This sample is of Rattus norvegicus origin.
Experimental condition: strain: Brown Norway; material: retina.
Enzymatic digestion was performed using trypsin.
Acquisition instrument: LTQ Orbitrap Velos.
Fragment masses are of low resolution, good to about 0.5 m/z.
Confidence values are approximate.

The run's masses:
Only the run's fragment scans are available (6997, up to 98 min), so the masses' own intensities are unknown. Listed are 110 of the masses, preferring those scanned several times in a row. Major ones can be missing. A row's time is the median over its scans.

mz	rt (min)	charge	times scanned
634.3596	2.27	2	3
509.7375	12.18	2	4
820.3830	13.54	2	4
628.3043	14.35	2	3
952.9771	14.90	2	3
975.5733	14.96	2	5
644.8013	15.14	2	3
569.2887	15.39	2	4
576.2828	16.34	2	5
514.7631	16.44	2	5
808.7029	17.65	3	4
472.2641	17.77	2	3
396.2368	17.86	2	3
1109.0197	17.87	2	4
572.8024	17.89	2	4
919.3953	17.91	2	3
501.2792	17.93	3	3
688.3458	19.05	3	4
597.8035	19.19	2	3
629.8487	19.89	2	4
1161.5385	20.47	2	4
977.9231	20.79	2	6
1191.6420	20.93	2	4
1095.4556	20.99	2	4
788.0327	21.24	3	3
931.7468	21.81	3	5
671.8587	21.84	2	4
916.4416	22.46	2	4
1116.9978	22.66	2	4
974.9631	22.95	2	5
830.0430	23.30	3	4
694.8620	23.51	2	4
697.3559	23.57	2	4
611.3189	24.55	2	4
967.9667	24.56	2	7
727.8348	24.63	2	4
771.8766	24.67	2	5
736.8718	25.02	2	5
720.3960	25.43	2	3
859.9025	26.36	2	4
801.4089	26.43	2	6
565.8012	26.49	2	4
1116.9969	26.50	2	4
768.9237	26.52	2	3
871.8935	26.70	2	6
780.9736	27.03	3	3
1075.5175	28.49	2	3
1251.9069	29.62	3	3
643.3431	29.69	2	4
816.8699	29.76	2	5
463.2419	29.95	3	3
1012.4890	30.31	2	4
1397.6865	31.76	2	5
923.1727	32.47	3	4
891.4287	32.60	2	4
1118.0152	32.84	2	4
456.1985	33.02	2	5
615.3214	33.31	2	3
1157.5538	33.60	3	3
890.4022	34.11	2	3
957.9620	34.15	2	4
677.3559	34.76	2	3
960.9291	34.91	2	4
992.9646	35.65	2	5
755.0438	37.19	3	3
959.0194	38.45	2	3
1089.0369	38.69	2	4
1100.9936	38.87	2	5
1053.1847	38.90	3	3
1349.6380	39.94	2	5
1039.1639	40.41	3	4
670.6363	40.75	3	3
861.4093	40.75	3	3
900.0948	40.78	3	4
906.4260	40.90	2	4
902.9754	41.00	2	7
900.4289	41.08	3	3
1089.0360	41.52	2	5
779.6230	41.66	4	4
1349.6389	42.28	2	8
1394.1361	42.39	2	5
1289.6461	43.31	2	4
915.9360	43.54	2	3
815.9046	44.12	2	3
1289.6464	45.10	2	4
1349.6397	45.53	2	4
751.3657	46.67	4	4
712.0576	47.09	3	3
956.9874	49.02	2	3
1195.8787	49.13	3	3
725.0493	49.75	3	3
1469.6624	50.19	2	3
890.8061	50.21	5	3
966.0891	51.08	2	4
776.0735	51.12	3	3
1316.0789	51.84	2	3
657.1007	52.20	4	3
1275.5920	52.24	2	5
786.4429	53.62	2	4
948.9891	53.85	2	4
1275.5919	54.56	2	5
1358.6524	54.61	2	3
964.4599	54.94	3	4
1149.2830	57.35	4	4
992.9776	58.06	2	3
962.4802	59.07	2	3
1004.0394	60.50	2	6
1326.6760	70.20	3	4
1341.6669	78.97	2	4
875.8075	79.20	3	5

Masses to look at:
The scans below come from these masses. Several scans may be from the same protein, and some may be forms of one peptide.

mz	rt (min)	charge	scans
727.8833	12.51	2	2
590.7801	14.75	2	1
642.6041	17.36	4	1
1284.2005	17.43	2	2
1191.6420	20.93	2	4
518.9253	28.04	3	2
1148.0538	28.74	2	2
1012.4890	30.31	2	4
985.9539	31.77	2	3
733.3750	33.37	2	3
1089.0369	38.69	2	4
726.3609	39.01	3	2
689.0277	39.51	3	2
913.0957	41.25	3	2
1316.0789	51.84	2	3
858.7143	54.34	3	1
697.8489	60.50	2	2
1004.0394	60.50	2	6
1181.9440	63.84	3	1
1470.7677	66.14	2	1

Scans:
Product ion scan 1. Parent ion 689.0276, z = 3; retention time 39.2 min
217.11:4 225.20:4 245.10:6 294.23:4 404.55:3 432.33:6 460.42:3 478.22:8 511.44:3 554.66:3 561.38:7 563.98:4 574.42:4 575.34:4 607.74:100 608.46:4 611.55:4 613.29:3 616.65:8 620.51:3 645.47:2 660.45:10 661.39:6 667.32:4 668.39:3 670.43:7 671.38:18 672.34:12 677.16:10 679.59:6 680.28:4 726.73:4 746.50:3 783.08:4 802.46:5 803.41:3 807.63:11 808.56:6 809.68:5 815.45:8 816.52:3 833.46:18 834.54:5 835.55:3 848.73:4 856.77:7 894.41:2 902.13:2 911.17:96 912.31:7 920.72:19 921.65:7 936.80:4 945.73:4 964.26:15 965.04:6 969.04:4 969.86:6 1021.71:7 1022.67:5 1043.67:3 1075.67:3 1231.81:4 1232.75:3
Ions assigned: no assignments
Best hit: not identified

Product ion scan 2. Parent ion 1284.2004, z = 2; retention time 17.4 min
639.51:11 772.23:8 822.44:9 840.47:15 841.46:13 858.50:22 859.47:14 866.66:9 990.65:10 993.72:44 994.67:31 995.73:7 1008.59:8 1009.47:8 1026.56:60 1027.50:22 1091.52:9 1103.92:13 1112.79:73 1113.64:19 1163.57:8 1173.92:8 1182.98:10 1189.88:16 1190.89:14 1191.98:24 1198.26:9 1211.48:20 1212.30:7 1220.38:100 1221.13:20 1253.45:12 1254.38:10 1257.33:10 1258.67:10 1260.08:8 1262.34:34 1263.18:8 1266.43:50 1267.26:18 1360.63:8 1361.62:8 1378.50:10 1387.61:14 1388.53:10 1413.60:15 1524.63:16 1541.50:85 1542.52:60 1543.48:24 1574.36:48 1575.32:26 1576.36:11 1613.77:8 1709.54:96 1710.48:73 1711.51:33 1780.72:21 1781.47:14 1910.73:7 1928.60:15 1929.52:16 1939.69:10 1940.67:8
Ions assigned: [(1709.54, "y18"), (1541.50, "y16"), (1112.79, "y24++"), (1710.48, "y18 iso1"), (1542.52, "y16 iso1"), (1026.56, "b12"), (1574.36, "b18"), (1575.32, "b18 iso1"), (1027.50, "b12 iso1"), (1780.72, "y19"), (1524.63, "y16-NH3"), (1929.52, "b22 iso1"), (1928.60, "b22"), (1387.61, "y14"), (1388.53, "y14 iso1"), (1378.50, "b16"), (1091.52, "b24++"), (1361.62, "b16-NH3"), (1360.63, "b16-H2O"), (1910.73, "b22-H2O")]
Best hit: GKGTPSTGTAPAPGPTPVPASVPRPAAK (0.90)

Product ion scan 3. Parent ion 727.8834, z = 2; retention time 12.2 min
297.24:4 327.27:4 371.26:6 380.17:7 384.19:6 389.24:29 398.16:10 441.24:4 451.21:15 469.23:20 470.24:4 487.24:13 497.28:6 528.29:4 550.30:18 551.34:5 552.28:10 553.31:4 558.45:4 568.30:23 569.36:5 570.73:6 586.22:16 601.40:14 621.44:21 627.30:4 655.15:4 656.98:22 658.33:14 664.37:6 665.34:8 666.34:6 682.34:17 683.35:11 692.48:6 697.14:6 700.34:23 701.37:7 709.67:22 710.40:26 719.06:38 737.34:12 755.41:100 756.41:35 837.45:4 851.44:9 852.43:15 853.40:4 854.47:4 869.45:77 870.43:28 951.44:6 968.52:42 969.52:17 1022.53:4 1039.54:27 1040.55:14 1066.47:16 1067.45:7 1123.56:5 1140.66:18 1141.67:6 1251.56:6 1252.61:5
Ions assigned: [(755.41, "y8"), (869.45, "y9"), (968.52, "y10"), (719.06, "precursor-H2O++"), (756.41, "y8 iso1"), (389.24, "y4"), (870.43, "y9 iso1"), (1039.54, "y11"), (568.30, "b7-H2O"), (700.34, "b8"), (656.98, "y14++"), (621.44, "y13++"), (469.23, "b6-H2O"), (1140.66, "y12"), (969.52, "y10 iso1"), (682.34, "b8-H2O"), (1066.47, "b12"), (586.22, "b7"), (852.43, "y9-NH3"), (658.33, "y7"), (1040.55, "y11 iso1"), (601.40, "y6"), (487.24, "b6"), (737.34, "y8-H2O"), (398.16, "b5-H2O"), (851.44, "y9-H2O"), (701.37, "b8 iso1"), (1067.45, "b12 iso1"), (1141.67, "y12 iso1"), (692.48, "y15++"), (371.26, "y4-H2O"), (1251.56, "b14"), (570.73, "y12++"), (569.36, "b7-H2O iso1"), (1252.61, "b14 iso1"), (1022.53, "y11-NH3"), (854.47, "b10"), (837.45, "b10-NH3"), (853.40, "y9-NH3 iso1"), (297.24, "b4-H2O"), (558.45, "a7")]
Best hit: AAATTAVNPGPDGKGK (0.99)

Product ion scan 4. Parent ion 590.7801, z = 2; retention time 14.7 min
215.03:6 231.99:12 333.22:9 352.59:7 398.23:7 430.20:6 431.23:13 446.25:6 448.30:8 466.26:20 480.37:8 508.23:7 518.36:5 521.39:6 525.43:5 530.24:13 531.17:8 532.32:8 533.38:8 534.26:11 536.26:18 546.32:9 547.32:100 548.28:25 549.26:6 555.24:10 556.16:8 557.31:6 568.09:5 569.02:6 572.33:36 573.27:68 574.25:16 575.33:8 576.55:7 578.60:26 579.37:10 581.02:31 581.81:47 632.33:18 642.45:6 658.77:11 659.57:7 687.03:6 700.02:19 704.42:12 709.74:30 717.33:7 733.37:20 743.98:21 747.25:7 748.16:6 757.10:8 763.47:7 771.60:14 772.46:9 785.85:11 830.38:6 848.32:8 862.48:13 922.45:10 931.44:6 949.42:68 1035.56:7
Ions assigned: [(949.42, "y9"), (581.81, "precursor-H2O++"), (733.37, "y7"), (632.33, "y6"), (862.48, "y8"), (231.99, "b2"), (555.24, "y10++"), (333.22, "y3"), (546.32, "y10-H2O++"), (848.32, "b8"), (717.33, "b7-H2O"), (931.44, "y9-H2O"), (446.25, "y4"), (830.38, "b8-H2O"), (215.03, "b2-NH3"), (430.20, "b4-H2O")]
Best hit: AC[Carbamidomethyl]SETGEISVK (0.99)

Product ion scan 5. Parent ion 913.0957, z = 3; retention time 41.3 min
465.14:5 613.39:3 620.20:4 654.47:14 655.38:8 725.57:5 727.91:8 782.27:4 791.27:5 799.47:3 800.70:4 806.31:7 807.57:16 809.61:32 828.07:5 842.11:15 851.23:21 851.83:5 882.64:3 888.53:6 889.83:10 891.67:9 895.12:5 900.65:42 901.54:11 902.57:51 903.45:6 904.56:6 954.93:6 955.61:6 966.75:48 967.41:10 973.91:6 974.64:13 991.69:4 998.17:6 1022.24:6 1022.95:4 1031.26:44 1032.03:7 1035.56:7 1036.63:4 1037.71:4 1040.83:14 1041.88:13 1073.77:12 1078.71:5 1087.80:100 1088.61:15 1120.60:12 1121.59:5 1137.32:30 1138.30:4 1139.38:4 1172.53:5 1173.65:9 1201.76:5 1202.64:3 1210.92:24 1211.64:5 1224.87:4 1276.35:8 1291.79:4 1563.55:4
Ions assigned: [(1087.80, "y17++"), (902.57, "y14++"), (966.75, "y15++"), (1031.26, "y16++"), (900.65, "y7"), (809.61, "y12++"), (1137.32, "y18++"), (1210.92, "y19++"), (851.23, "y20+++"), (807.57, "y19+++"), (1120.60, "b10"), (901.54, "y7 iso1"), (727.91, "y11++"), (1276.35, "y20++"), (806.31, "b7"), (1121.59, "b10 iso1"), (465.14, "b4"), (782.27, "y6-NH3"), (613.39, "y5"), (799.47, "y6")]
Best hit: GEMFVLEKGEYPRWDTWTSSYR (0.99)

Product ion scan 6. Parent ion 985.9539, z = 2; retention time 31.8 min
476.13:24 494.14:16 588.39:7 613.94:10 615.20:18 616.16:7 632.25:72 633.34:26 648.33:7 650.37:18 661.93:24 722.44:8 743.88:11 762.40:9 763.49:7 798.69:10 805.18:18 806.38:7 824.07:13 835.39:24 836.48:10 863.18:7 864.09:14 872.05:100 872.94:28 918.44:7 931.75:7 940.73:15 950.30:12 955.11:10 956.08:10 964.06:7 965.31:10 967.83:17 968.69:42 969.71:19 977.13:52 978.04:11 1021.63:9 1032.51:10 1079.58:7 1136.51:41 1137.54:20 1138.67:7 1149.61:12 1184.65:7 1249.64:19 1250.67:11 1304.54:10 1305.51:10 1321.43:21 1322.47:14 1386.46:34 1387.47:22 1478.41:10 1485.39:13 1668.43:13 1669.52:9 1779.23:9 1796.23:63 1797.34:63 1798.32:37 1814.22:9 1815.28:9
Ions assigned: [(872.05, "y15++"), (977.13, "precursor-H2O++"), (661.93, "y11++"), (476.13, "y4-H2O"), (1321.43, "b12"), (650.37, "y5"), (494.14, "y4"), (1149.61, "b10"), (798.69, "y14++"), (1305.51, "y11-NH3"), (1304.54, "b12-NH3 or y11-H2O"), (918.44, "y8-NH3")]
Best hit: VEFSGEC[Carbamidomethyl]LNLGDRGFDR (0.90)

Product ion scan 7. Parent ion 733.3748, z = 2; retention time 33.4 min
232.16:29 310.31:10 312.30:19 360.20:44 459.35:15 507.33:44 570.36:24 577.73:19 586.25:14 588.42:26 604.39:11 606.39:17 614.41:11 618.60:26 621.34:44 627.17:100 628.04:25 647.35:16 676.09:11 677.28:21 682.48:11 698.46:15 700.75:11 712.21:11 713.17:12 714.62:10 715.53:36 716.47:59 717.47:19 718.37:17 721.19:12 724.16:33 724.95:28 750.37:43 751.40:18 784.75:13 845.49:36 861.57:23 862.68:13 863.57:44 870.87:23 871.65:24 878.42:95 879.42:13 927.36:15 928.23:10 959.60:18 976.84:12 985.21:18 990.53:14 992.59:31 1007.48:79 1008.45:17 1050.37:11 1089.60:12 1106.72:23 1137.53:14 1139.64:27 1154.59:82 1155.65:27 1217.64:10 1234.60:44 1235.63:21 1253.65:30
Ions assigned: [(627.17, "y10++"), (878.42, "y7"), (1154.59, "y9"), (1007.48, "y8"), (716.47, "b6"), (1234.60, "b10"), (507.33, "y4"), (621.34, "y5"), (360.20, "y3"), (750.37, "y6"), (845.49, "b7"), (724.16, "precursor-H2O++"), (1253.65, "y10"), (232.16, "y2"), (1155.65, "y9 iso1"), (588.42, "b5"), (570.36, "b5-H2O"), (1106.72, "b9"), (312.30, "b3"), (717.47, "b6 iso1"), (751.40, "y6 iso1"), (959.60, "b8"), (1008.45, "y8 iso1"), (698.46, "b6-H2O"), (459.35, "b4"), (1137.53, "y9-NH3"), (879.42, "y7 iso1"), (1089.60, "b9-NH3"), (1217.64, "b10-NH3")]
Best hit: LVVFEQENFQGR (0.99)

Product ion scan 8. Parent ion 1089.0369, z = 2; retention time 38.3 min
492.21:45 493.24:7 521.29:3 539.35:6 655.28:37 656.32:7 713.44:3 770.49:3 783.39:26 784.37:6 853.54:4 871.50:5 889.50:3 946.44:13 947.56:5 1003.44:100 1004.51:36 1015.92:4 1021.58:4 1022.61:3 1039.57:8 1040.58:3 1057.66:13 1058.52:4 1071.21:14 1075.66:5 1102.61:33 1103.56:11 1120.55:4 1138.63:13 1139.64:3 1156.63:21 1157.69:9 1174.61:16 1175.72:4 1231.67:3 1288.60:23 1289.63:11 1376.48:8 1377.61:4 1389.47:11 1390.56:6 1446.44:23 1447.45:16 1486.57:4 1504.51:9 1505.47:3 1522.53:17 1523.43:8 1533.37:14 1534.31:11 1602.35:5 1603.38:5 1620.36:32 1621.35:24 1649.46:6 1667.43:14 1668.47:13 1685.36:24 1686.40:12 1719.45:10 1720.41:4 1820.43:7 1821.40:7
Ions assigned: [(1003.44, "y8"), (492.21, "y4"), (655.28, "y5"), (1004.51, "y8 iso1"), (1102.61, "y9"), (1620.36, "y14"), (783.39, "y6"), (1621.35, "y14 iso1"), (1288.60, "y10"), (1446.44, "y12"), (1156.63, "b12-H2O"), (1522.53, "b15"), (1447.45, "y12 iso1"), (1174.61, "b12"), (1533.37, "y13"), (1057.66, "b11-H2O"), (946.44, "y7"), (1534.31, "y13 iso1"), (1389.47, "y11"), (1289.63, "y10 iso1"), (1103.56, "y9 iso1"), (1504.51, "b15-H2O"), (1157.69, "b12-H2O iso1"), (1376.48, "b14-H2O"), (1039.57, "y19++"), (1523.43, "b15 iso1"), (493.24, "y4 iso1"), (656.32, "y5 iso1"), (1390.56, "y11 iso1"), (539.35, "b6-H2O"), (784.37, "y6 iso1"), (1075.66, "b11"), (871.50, "b10-H2O"), (947.56, "y7 iso1"), (1175.72, "b12 iso1"), (1058.52, "b11-H2O iso1"), (1377.61, "b14-H2O iso1"), (713.44, "b8-H2O"), (1505.47, "b15-H2O iso1"), (889.50, "b10"), (1231.67, "b13"), (770.49, "b9-H2O")]
Best hit: VGSITVSSGTWVGYQYPGYR (0.99)

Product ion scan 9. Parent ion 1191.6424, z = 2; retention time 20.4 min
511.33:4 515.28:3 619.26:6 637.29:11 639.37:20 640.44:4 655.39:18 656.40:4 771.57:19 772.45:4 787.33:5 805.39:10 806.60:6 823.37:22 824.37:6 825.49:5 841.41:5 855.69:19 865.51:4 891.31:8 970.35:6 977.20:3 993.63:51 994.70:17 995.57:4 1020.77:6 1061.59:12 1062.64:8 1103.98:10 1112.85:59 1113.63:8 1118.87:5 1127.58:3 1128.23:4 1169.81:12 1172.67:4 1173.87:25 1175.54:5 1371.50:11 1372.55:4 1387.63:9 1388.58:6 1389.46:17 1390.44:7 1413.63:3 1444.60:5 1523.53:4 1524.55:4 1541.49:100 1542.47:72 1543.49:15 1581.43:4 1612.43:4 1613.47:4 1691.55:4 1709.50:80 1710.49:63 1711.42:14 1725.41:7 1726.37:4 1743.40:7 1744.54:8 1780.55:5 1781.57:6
Against scan 2, the neutral mass is about 185.12 Da lighter. Shared peaks include that scan's y14, y16, y18 and y24++. Shifted by that mass: scan 2's b12 to 841.41 (b10 here), b18 to 1389.46 (b16 here).
Ions assigned: [(1541.49, "y16"), (1709.50, "y18"), (1542.47, "y16 iso1"), (1710.49, "y18 iso1"), (1112.85, "y24++"), (993.63, "y10"), (823.37, "b10-H2O"), (639.37, "y6"), (771.57, "y16++"), (855.69, "y18++"), (994.70, "y10 iso1"), (1389.46, "b16"), (1371.50, "b16-H2O"), (1387.63, "y14"), (891.31, "y19++"), (1390.44, "b16 iso1"), (1388.58, "y14 iso1"), (824.37, "b10-H2O iso1"), (1444.60, "y15"), (841.41, "b10"), (1175.54, "b14-H2O"), (640.44, "y6 iso1"), (1372.55, "b16-H2O iso1"), (977.20, "b12-H2O")]
Best hit: GTPSTGTAPAPGPTPVPASVPRPAAK (0.99)

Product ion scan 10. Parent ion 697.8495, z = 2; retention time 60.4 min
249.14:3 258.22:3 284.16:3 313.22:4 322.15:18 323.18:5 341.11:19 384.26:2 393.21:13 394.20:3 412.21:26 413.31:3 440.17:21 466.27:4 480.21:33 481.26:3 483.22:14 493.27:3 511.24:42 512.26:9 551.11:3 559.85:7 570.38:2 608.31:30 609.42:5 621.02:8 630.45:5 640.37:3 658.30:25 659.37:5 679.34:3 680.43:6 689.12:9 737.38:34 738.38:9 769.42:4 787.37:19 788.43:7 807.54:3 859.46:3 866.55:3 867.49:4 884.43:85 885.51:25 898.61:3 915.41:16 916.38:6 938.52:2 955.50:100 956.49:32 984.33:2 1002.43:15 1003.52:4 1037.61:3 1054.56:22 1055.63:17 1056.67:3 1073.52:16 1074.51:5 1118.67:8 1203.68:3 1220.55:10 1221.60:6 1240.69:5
Ions assigned: [(955.50, "y8"), (884.43, "y7"), (511.24, "b5"), (737.38, "y6"), (480.21, "y4"), (956.49, "y8 iso1"), (608.31, "y5"), (412.21, "a4"), (658.30, "b6"), (885.51, "y7 iso1"), (1054.56, "y9"), (440.17, "b4"), (787.37, "b7"), (341.11, "b3"), (322.15, "y2"), (1055.63, "y9 iso1"), (915.41, "b8"), (1073.52, "b10"), (1002.43, "b9"), (483.22, "a5"), (393.21, "y3"), (1220.55, "b11"), (512.26, "b5 iso1"), (689.12, "precursor-H2O++"), (738.38, "y6 iso1"), (621.02, "y10++"), (788.43, "b7 iso1"), (1221.60, "b11 iso1"), (916.38, "b8 iso1"), (659.37, "b6 iso1"), (609.42, "y5 iso1"), (1074.51, "b10 iso1"), (1240.69, "y10"), (769.42, "b7-H2O"), (1003.52, "b9 iso1"), (313.22, "a3"), (481.26, "y4 iso1"), (640.37, "b6-H2O"), (493.27, "b5-H2O"), (394.20, "y3 iso1")]
Best hit: GPWVAFEQSAFR (0.99)

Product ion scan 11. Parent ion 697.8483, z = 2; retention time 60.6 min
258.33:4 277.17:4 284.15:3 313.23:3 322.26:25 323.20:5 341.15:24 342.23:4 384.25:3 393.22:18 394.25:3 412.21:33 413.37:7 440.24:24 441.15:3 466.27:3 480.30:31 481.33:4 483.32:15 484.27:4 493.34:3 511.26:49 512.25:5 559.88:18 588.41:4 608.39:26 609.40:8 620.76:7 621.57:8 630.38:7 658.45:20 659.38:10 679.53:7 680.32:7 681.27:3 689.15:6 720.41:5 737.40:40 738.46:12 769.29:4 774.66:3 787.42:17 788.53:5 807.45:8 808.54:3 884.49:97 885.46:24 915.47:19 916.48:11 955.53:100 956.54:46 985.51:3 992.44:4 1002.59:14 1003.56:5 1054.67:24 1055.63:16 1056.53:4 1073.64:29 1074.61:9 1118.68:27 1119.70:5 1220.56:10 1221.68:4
Same precursor as scan 10 and at about the same time. Recurring here: that scan's y2, y3, y4, y5, y6, y7, y8 and y9.
Ions assigned: [(955.53, "y8"), (884.49, "y7"), (511.26, "b5"), (956.54, "y8 iso1"), (737.40, "y6"), (412.21, "a4"), (480.30, "y4"), (1073.64, "b10"), (608.39, "y5"), (322.26, "y2"), (440.24, "b4"), (1054.67, "y9"), (341.15, "b3"), (885.46, "y7 iso1"), (658.45, "b6"), (915.47, "b8"), (393.22, "y3"), (787.42, "b7"), (1055.63, "y9 iso1"), (483.32, "a5"), (1002.59, "b9"), (738.46, "y6 iso1"), (916.48, "b8 iso1"), (659.38, "b6 iso1"), (1220.56, "b11"), (1074.61, "b10 iso1"), (609.40, "y5 iso1"), (630.38, "a6"), (1003.56, "b9 iso1"), (788.53, "b7 iso1"), (512.25, "b5 iso1"), (720.41, "y6-NH3"), (1221.68, "b11 iso1"), (481.33, "y4 iso1"), (394.25, "y3 iso1"), (441.15, "b4 iso1"), (313.23, "a3"), (493.34, "b5-H2O"), (985.51, "b9-NH3")]
Best hit: GPWVAFEQSAFR (0.99)

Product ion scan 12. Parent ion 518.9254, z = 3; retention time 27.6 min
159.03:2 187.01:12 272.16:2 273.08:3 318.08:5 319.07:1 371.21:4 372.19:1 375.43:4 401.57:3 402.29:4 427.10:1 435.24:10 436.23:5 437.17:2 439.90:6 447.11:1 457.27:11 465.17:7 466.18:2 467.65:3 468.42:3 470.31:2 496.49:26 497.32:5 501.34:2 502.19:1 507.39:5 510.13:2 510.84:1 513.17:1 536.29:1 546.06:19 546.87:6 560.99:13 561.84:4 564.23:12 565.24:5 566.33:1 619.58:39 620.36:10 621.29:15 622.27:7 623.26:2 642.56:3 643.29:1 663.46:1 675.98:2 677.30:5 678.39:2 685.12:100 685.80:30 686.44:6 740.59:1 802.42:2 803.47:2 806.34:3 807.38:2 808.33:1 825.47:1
Against scan 5, the neutral mass is about 1182.51 Da lighter. Recurring here: that scan's b4 and b7. Moved by the same mass, divided by the ion's charge: scan 5's y15++ to 375.43 (y6++ here), y16++ to 439.90 (y7++ here), y18++ to 546.06 (y9++ here), y19++ to 619.58 (y10++ here), y20++ to 685.12 (y11++ here).
Ions assigned: [(685.12, "y11++"), (619.58, "y10++"), (496.49, "y8++ or b9++"), (546.06, "y9++"), (621.29, "y5"), (560.99, "b10++"), (187.01, "b2"), (564.23, "y4 or b5"), (457.27, "y11+++"), (435.24, "y3"), (622.27, "y5 iso1"), (465.17, "b4"), (439.90, "y7++"), (318.08, "b3"), (677.30, "b6"), (375.43, "y6++"), (467.65, "b8++"), (806.34, "b7"), (272.16, "y2"), (159.03, "a2"), (466.18, "b4 iso1"), (678.39, "b6 iso1")]
Best hit: GEMFVLEKGEYPR (0.99)

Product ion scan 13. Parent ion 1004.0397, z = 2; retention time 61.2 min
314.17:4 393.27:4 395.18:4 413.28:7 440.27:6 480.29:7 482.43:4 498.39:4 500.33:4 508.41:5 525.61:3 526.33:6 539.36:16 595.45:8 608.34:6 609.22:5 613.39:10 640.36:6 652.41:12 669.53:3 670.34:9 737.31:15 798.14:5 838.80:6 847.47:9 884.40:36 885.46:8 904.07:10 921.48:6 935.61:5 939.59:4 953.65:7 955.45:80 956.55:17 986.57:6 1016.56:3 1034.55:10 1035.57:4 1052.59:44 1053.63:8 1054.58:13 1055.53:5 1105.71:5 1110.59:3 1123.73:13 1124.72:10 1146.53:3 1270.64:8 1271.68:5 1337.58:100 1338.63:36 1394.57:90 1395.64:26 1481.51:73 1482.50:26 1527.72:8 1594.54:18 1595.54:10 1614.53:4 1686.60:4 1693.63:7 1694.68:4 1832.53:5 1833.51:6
Relative to scan 10, this peptide measures about 612.38 Da heavier. The peaks in common include that scan's y3, y4, y5, y6, y7, y8 and y9. Shifted by that mass: that scan's b3 to 953.65 (b9 here), b4 to 1052.59 (b10 here), b5 to 1123.73 (b11 here), b6 to 1270.64 (b12 here), b8 to 1527.72 (b14 here).
Ions assigned: [(1337.58, "y11"), (1394.57, "y12"), (955.45, "y8"), (1481.51, "y13"), (1052.59, "b10"), (884.40, "y7"), (1338.63, "y11 iso1"), (1482.50, "y13 iso1"), (1395.64, "y12 iso1"), (956.55, "y8 iso1"), (737.31, "y6"), (1123.73, "b11"), (1054.58, "y9"), (652.41, "b7-H2O"), (1034.55, "b10-H2O"), (613.39, "b6"), (904.07, "y16++"), (1124.72, "b11 iso1"), (847.47, "y15++"), (670.34, "b7"), (595.45, "b6-H2O"), (1527.72, "b14"), (885.46, "y7 iso1"), (1053.63, "b10 iso1"), (1270.64, "b12"), (953.65, "b9"), (413.28, "b4"), (480.29, "y4"), (608.34, "y5"), (526.33, "b5"), (1271.68, "b12 iso1"), (508.41, "b5-H2O"), (1105.71, "b11-H2O"), (935.61, "b9-H2O"), (1055.53, "y9 iso1"), (314.17, "b3"), (395.18, "b4-H2O"), (498.39, "a5"), (393.27, "y3"), (669.53, "y11++")]
Best hit: SLIVLSGPWVAFEQSAFR (0.99)

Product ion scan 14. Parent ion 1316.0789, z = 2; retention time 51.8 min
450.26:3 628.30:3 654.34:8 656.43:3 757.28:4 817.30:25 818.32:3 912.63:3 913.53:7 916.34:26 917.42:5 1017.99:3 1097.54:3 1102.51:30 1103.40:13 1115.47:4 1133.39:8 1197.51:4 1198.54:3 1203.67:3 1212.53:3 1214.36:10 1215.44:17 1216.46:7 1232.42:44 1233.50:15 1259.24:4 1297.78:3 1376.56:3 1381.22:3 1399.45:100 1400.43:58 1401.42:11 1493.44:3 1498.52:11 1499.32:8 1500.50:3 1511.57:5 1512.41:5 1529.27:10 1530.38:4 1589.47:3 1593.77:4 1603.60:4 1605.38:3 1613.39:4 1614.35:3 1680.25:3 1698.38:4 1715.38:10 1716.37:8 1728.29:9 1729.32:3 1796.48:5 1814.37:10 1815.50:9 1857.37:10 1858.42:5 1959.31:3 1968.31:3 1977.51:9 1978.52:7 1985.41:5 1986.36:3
Ions assigned: [(1399.45, "y11"), (1400.43, "y11 iso1"), (1232.42, "b11"), (1102.51, "y8"), (916.34, "y7"), (817.30, "y6"), (1215.44, "y9"), (1233.50, "b11 iso1"), (1103.40, "y8 iso1"), (1498.52, "y12"), (1529.27, "b14"), (1214.36, "b11-H2O"), (1857.37, "y15"), (1715.38, "b15"), (1814.37, "b16"), (1815.50, "b16 iso1"), (1728.29, "y14"), (1977.51, "b17"), (1716.37, "b15 iso1"), (1499.32, "y12 iso1"), (654.34, "y5"), (1133.39, "b10"), (1978.52, "b17 iso1"), (1216.46, "y9 iso1"), (1858.42, "y15 iso1"), (1512.41, "b14-NH3"), (917.42, "y7 iso1"), (1511.57, "b14-H2O"), (1197.51, "y9-H2O"), (1530.38, "b14 iso1"), (757.28, "b7-NH3"), (1613.39, "y13"), (1198.54, "y9-H2O iso1"), (1729.32, "y14 iso1"), (818.32, "y6 iso1"), (1614.35, "y13 iso1")]
Best hit: GNTMEIQEDDVPSLWVYGFC[Carbamidomethyl]DR (0.99)

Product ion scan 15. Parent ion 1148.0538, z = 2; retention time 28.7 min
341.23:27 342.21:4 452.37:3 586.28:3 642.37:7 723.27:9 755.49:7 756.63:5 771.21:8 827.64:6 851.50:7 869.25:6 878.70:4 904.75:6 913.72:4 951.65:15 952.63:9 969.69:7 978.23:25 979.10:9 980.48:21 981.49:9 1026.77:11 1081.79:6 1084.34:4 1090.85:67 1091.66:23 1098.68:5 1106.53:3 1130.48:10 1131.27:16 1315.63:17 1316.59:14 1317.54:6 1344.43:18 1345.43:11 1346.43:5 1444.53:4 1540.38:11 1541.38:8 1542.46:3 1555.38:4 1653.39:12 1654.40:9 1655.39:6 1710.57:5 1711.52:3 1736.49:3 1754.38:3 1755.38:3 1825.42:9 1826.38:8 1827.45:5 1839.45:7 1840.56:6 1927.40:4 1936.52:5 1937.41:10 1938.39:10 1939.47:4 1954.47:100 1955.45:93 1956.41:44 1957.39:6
Ions assigned: [(1954.47, "b16"), (1955.45, "b16 iso1"), (1090.85, "y18++"), (341.23, "y3"), (978.23, "b16++"), (980.48, "b7"), (1344.43, "b10"), (1315.63, "y12"), (951.65, "y9"), (1316.59, "y12 iso1"), (1653.39, "b13"), (1345.43, "b10 iso1"), (1026.77, "b17++"), (1540.38, "b12"), (1654.40, "b13 iso1"), (952.63, "y9 iso1"), (981.49, "b7 iso1"), (723.27, "b5"), (1541.38, "b12 iso1"), (851.50, "b6"), (642.37, "y6"), (755.49, "y7"), (1098.68, "y10"), (1444.53, "y13"), (586.28, "b4"), (1736.49, "b14-H2O")]
Best hit: DRQWHQEGC[Carbamidomethyl]FPVLTAEPPK (0.99)

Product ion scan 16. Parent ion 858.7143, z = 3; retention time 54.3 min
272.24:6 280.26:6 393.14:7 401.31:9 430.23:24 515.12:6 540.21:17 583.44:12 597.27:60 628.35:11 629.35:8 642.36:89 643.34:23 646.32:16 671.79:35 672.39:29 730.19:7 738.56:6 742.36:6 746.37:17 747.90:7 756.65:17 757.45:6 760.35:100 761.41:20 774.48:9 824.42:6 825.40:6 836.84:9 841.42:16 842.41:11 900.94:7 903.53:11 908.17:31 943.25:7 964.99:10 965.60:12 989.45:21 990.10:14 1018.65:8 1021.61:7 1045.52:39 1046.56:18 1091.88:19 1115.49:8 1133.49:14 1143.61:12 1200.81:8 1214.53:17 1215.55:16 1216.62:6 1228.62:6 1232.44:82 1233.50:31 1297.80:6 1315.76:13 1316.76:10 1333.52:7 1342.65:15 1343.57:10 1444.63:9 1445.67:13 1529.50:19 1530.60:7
Against scan 14, the neutral mass is about 57.02 Da lighter. Shared peaks include scan 14's b10 and b11. Moved by the same mass: that scan's y5 to 597.27, y6 to 760.35, y8 to 1045.52, y11 to 1342.65.
Ions assigned: [(760.35, "y6"), (1232.44, "b11"), (597.27, "y5"), (1045.52, "y8"), (671.79, "y11++"), (1233.50, "b11 iso1"), (908.17, "b16++"), (430.23, "y7++"), (989.45, "b17++"), (761.41, "y6 iso1"), (1091.88, "b19++"), (1046.56, "y8 iso1"), (540.21, "y4"), (1214.53, "b11-H2O"), (746.37, "a7"), (1215.55, "b11-H2O iso1"), (646.32, "b6"), (841.42, "y7-H2O"), (1342.65, "y11"), (1133.49, "b10"), (628.35, "b6-H2O"), (903.53, "b8"), (1343.57, "y11 iso1"), (964.99, "y16++"), (774.48, "b7"), (836.84, "y14++"), (1200.81, "b21++"), (1115.49, "b10-H2O"), (393.14, "y3"), (900.94, "y15++"), (1021.61, "y17++"), (742.36, "y6-H2O"), (1228.62, "y10-NH3"), (515.12, "b5-H2O"), (272.24, "y2-H2O")]
Best hit: GNTMEIQEDDVPSLWVYGFCDR (0.99)

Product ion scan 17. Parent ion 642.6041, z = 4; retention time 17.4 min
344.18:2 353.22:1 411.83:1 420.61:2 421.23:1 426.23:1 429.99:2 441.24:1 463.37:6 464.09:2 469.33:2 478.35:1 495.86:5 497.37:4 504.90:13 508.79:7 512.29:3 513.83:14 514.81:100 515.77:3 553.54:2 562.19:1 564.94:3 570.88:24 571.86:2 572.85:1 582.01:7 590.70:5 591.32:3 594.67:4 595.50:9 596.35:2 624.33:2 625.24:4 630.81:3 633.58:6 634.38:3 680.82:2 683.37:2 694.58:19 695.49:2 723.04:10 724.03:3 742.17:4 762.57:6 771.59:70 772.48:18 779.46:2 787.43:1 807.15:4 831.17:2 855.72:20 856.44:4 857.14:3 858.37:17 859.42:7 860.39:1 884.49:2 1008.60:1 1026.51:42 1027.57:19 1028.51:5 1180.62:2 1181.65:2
Relative to scan 9, the neutral mass is about 185.12 Da heavier. Shared peaks include scan 9's y16++ and y18++. Shifted by that mass: scan 9's b10 to 1026.51 (b12 here).
Ions assigned: [(514.81, "y16+++"), (771.59, "y16++"), (1026.51, "b12"), (570.88, "y18+++"), (855.72, "y18++"), (1027.57, "b12 iso1"), (694.58, "y14++"), (858.37, "b10"), (513.83, "b12++"), (504.90, "b12-H2O++"), (723.04, "y15++"), (595.50, "y12++"), (859.42, "b10 iso1"), (497.37, "y10++"), (807.15, "y17++"), (1180.62, "b14"), (1181.65, "b14 iso1")]
Best hit: GKGTPSTGTAPAPGPTPVPASVPRPAAK (0.90)

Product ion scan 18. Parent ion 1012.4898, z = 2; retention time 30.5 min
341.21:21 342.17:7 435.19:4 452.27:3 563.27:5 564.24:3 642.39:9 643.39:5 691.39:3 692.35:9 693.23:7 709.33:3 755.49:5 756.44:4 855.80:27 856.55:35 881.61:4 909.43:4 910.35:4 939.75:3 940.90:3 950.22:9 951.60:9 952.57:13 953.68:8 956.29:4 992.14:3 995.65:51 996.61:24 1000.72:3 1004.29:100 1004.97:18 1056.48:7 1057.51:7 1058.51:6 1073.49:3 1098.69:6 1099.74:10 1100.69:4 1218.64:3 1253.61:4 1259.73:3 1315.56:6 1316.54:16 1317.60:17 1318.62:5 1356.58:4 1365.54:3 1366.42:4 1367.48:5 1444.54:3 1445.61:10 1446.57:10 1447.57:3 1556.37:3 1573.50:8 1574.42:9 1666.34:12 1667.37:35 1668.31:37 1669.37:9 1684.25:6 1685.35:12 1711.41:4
Against scan 15, this peptide measures about 271.13 Da lighter. The peaks in common include that scan's y3, y6, y7, y9, y10 and y12. Moved by the same mass: scan 15's b7 to 709.33 (b5 here), b10 to 1073.49 (b8 here).
Ions assigned: [(855.80, "y15++"), (341.21, "y3"), (951.60, "y9"), (642.39, "y6"), (692.35, "b5-NH3"), (1056.48, "b8-NH3"), (1098.69, "y10"), (1315.56, "y12"), (563.27, "b4-NH3"), (755.49, "y7"), (643.39, "y6 iso1"), (909.43, "b7-NH3"), (435.19, "b3-NH3"), (709.33, "b5"), (691.39, "b5-H2O"), (1073.49, "b8"), (1365.54, "b11-NH3")]
Best hit: QWHQEGC[Carbamidomethyl]FPVLTAEPPK (0.99)

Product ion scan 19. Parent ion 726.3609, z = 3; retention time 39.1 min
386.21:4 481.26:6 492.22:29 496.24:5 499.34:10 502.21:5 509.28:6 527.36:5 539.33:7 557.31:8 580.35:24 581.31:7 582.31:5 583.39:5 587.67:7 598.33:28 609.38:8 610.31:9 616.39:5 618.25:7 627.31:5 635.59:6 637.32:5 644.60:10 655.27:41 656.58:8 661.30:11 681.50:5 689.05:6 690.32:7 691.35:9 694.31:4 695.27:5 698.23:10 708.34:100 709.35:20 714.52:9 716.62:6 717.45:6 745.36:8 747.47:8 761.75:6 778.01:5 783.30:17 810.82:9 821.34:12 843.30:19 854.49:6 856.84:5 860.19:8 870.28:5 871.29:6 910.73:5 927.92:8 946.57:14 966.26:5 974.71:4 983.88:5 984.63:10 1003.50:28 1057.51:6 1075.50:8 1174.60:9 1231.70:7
The same neutral mass as scan 8, in a different charge state. Recurring here: that scan's b11, b12, b13, y4, y5, y6, y7 and y8.
Ions assigned: [(655.27, "y5"), (492.22, "y4"), (1003.50, "y8"), (843.30, "b16++"), (783.30, "y6"), (946.57, "y7"), (698.23, "b14++"), (644.60, "y10++"), (810.82, "y14++"), (1174.60, "b12"), (557.31, "b6"), (1075.50, "b11"), (1231.70, "b13"), (539.33, "b6-H2O"), (1057.51, "b11-H2O"), (695.27, "y11++"), (637.32, "y5-H2O"), (502.21, "y8++")]
Best hit: VGSITVSSGTWVGYQYPGYR (0.99)

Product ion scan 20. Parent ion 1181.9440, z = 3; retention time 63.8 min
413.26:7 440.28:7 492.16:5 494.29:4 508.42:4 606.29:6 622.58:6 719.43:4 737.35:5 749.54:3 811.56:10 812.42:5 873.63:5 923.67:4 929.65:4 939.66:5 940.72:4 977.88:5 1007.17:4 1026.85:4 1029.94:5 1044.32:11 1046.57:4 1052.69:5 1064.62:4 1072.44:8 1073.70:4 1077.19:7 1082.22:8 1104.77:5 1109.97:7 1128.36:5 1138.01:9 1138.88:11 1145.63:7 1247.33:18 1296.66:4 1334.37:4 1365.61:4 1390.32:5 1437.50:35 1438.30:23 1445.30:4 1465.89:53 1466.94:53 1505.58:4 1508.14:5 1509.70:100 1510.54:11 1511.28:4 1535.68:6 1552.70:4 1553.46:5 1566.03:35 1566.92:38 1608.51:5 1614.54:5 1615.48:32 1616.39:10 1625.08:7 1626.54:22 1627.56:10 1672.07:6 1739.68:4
Ions assigned: [(1509.70, "y26++"), (1465.89, "y25++"), (1437.50, "y24++"), (1566.03, "y27++"), (1615.48, "y28++"), (1044.32, "y27+++"), (413.26, "b4"), (1672.07, "y29++"), (1052.69, "b10"), (929.65, "y15++"), (508.42, "b5-H2O")]
Best hit: SLIVLSGPWVAFEQSAFRGEMFVLEKGEYPR isolated at M+1 (0.90)

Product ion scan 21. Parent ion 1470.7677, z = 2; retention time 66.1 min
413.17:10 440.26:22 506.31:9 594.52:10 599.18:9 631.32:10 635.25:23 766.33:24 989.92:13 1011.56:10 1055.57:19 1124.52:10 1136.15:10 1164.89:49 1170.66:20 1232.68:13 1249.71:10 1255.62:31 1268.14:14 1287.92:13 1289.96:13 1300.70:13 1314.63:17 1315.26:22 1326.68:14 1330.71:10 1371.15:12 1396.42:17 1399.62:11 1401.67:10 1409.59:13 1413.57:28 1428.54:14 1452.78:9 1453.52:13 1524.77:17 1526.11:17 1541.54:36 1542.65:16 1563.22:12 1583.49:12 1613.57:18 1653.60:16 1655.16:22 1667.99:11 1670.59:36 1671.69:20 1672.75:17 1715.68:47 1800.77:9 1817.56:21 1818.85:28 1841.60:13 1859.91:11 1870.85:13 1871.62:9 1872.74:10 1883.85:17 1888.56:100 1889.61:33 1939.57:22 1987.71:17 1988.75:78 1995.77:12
Compared with scan 13, this peptide measures about 933.46 Da heavier. Recurring here: that scan's b4. Moved by the same mass: that scan's y3 to 1326.68 (y11 here), y4 to 1413.57 (y12 here), y5 to 1541.54 (y13 here), y6 to 1670.59 (y14 here), y7 to 1817.56 (y15 here).
Ions assigned: [(1888.56, "y16"), (1988.75, "b18"), (1164.89, "y20++"), (1541.54, "y13"), (1670.59, "y14"), (1889.61, "y16 iso1"), (1255.62, "y10"), (1413.57, "y12"), (766.33, "y6"), (635.25, "y5"), (1817.56, "y15"), (1671.69, "y14 iso1"), (1987.71, "y17"), (1396.42, "y12-NH3"), (1542.65, "y13 iso1"), (1653.60, "y14-NH3"), (1326.68, "y11"), (1399.62, "b13"), (1136.15, "y19++"), (413.17, "b4")]
Best hit: SLIVLSGPWVAFEQSAFRGEMFVLEK (0.99)

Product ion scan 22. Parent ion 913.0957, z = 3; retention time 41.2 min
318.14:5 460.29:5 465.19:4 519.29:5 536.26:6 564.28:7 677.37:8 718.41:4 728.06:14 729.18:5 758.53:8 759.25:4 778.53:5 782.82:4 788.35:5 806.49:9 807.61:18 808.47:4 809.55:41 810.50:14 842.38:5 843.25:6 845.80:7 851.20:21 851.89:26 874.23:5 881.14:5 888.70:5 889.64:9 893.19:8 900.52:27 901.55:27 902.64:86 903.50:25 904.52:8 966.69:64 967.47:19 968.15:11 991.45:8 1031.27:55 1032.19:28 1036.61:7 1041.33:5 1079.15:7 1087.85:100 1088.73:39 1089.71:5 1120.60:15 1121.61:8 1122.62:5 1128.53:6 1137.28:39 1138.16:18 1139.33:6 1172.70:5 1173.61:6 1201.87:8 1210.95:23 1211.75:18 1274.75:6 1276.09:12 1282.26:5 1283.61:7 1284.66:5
Same precursor as scan 5 and at about the same time. Shared peaks include that scan's y15++, y16++, y17++, y18++, y19++, y19+++, y20++ and y20+++.
Ions assigned: [(1087.85, "y17++"), (902.64, "y14++"), (966.69, "y15++"), (1031.27, "y16++"), (809.55, "y12++"), (1137.28, "y18++"), (900.52, "y7"), (1210.95, "y19++"), (851.20, "y20+++"), (807.61, "y19+++"), (1120.60, "b10"), (728.06, "y11++"), (1276.09, "y20++"), (806.49, "b7"), (677.37, "b6"), (1121.61, "b10 iso1"), (991.45, "b9"), (564.28, "b5"), (1283.61, "b11"), (874.23, "y13++"), (318.14, "b3"), (788.35, "b7-H2O"), (1284.66, "b11 iso1"), (1282.26, "b21++"), (465.19, "b4")]
Best hit: GEMFVLEKGEYPRWDTWTSSYR (0.99)

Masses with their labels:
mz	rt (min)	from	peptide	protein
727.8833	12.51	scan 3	AAATTAVNPGPDGKGK	Crybb1
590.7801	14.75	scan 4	AC[Carbamidomethyl]SETGEISVK	Mgarp
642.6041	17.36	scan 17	GKGTPSTGTAPAPGPTPVPASVPRPAAK	Crybb1
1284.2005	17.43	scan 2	GKGTPSTGTAPAPGPTPVPASVPRPAAK	Crybb1
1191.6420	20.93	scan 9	GTPSTGTAPAPGPTPVPASVPRPAAK	Crybb1
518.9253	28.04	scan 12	GEMFVLEKGEYPR	Crybb1
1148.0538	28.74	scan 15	DRQWHQEGC[Carbamidomethyl]FPVLTAEPPK	Crybb1
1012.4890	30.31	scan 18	QWHQEGC[Carbamidomethyl]FPVLTAEPPK	Crybb1
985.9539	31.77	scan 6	VEFSGEC[Carbamidomethyl]LNLGDRGFDR	Crybb1
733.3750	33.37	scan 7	LVVFEQENFQGR	Crybb1
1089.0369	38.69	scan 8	VGSITVSSGTWVGYQYPGYR	Crybb1
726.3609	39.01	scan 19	VGSITVSSGTWVGYQYPGYR	Crybb1
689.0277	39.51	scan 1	not assigned	-
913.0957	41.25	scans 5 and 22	GEMFVLEKGEYPRWDTWTSSYR	Crybb1
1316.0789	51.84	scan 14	GNTMEIQEDDVPSLWVYGFC[Carbamidomethyl]DR	Crybb1
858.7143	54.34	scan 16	GNTMEIQEDDVPSLWVYGFCDR	Crybb1
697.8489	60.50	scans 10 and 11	GPWVAFEQSAFR	Crybb1
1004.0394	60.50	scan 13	SLIVLSGPWVAFEQSAFR	Crybb1
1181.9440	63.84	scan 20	SLIVLSGPWVAFEQSAFRGEMFVLEKGEYPR isolated at M+1	Crybb1
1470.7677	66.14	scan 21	SLIVLSGPWVAFEQSAFRGEMFVLEK	Crybb1

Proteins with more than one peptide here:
- Scans 2, 3, 5, 6, 7, 8, 9, 10, 11, 12, 13, 14, 15, 16, 17, 18, 19, 20, 21 and 22: 15 peptides of Beta-crystallin B1 (Crybb1, P02523). These scans cover residues 7-48, 59-70, 72-88, 91-130, 159-200 and 232-250 of its 250 residues.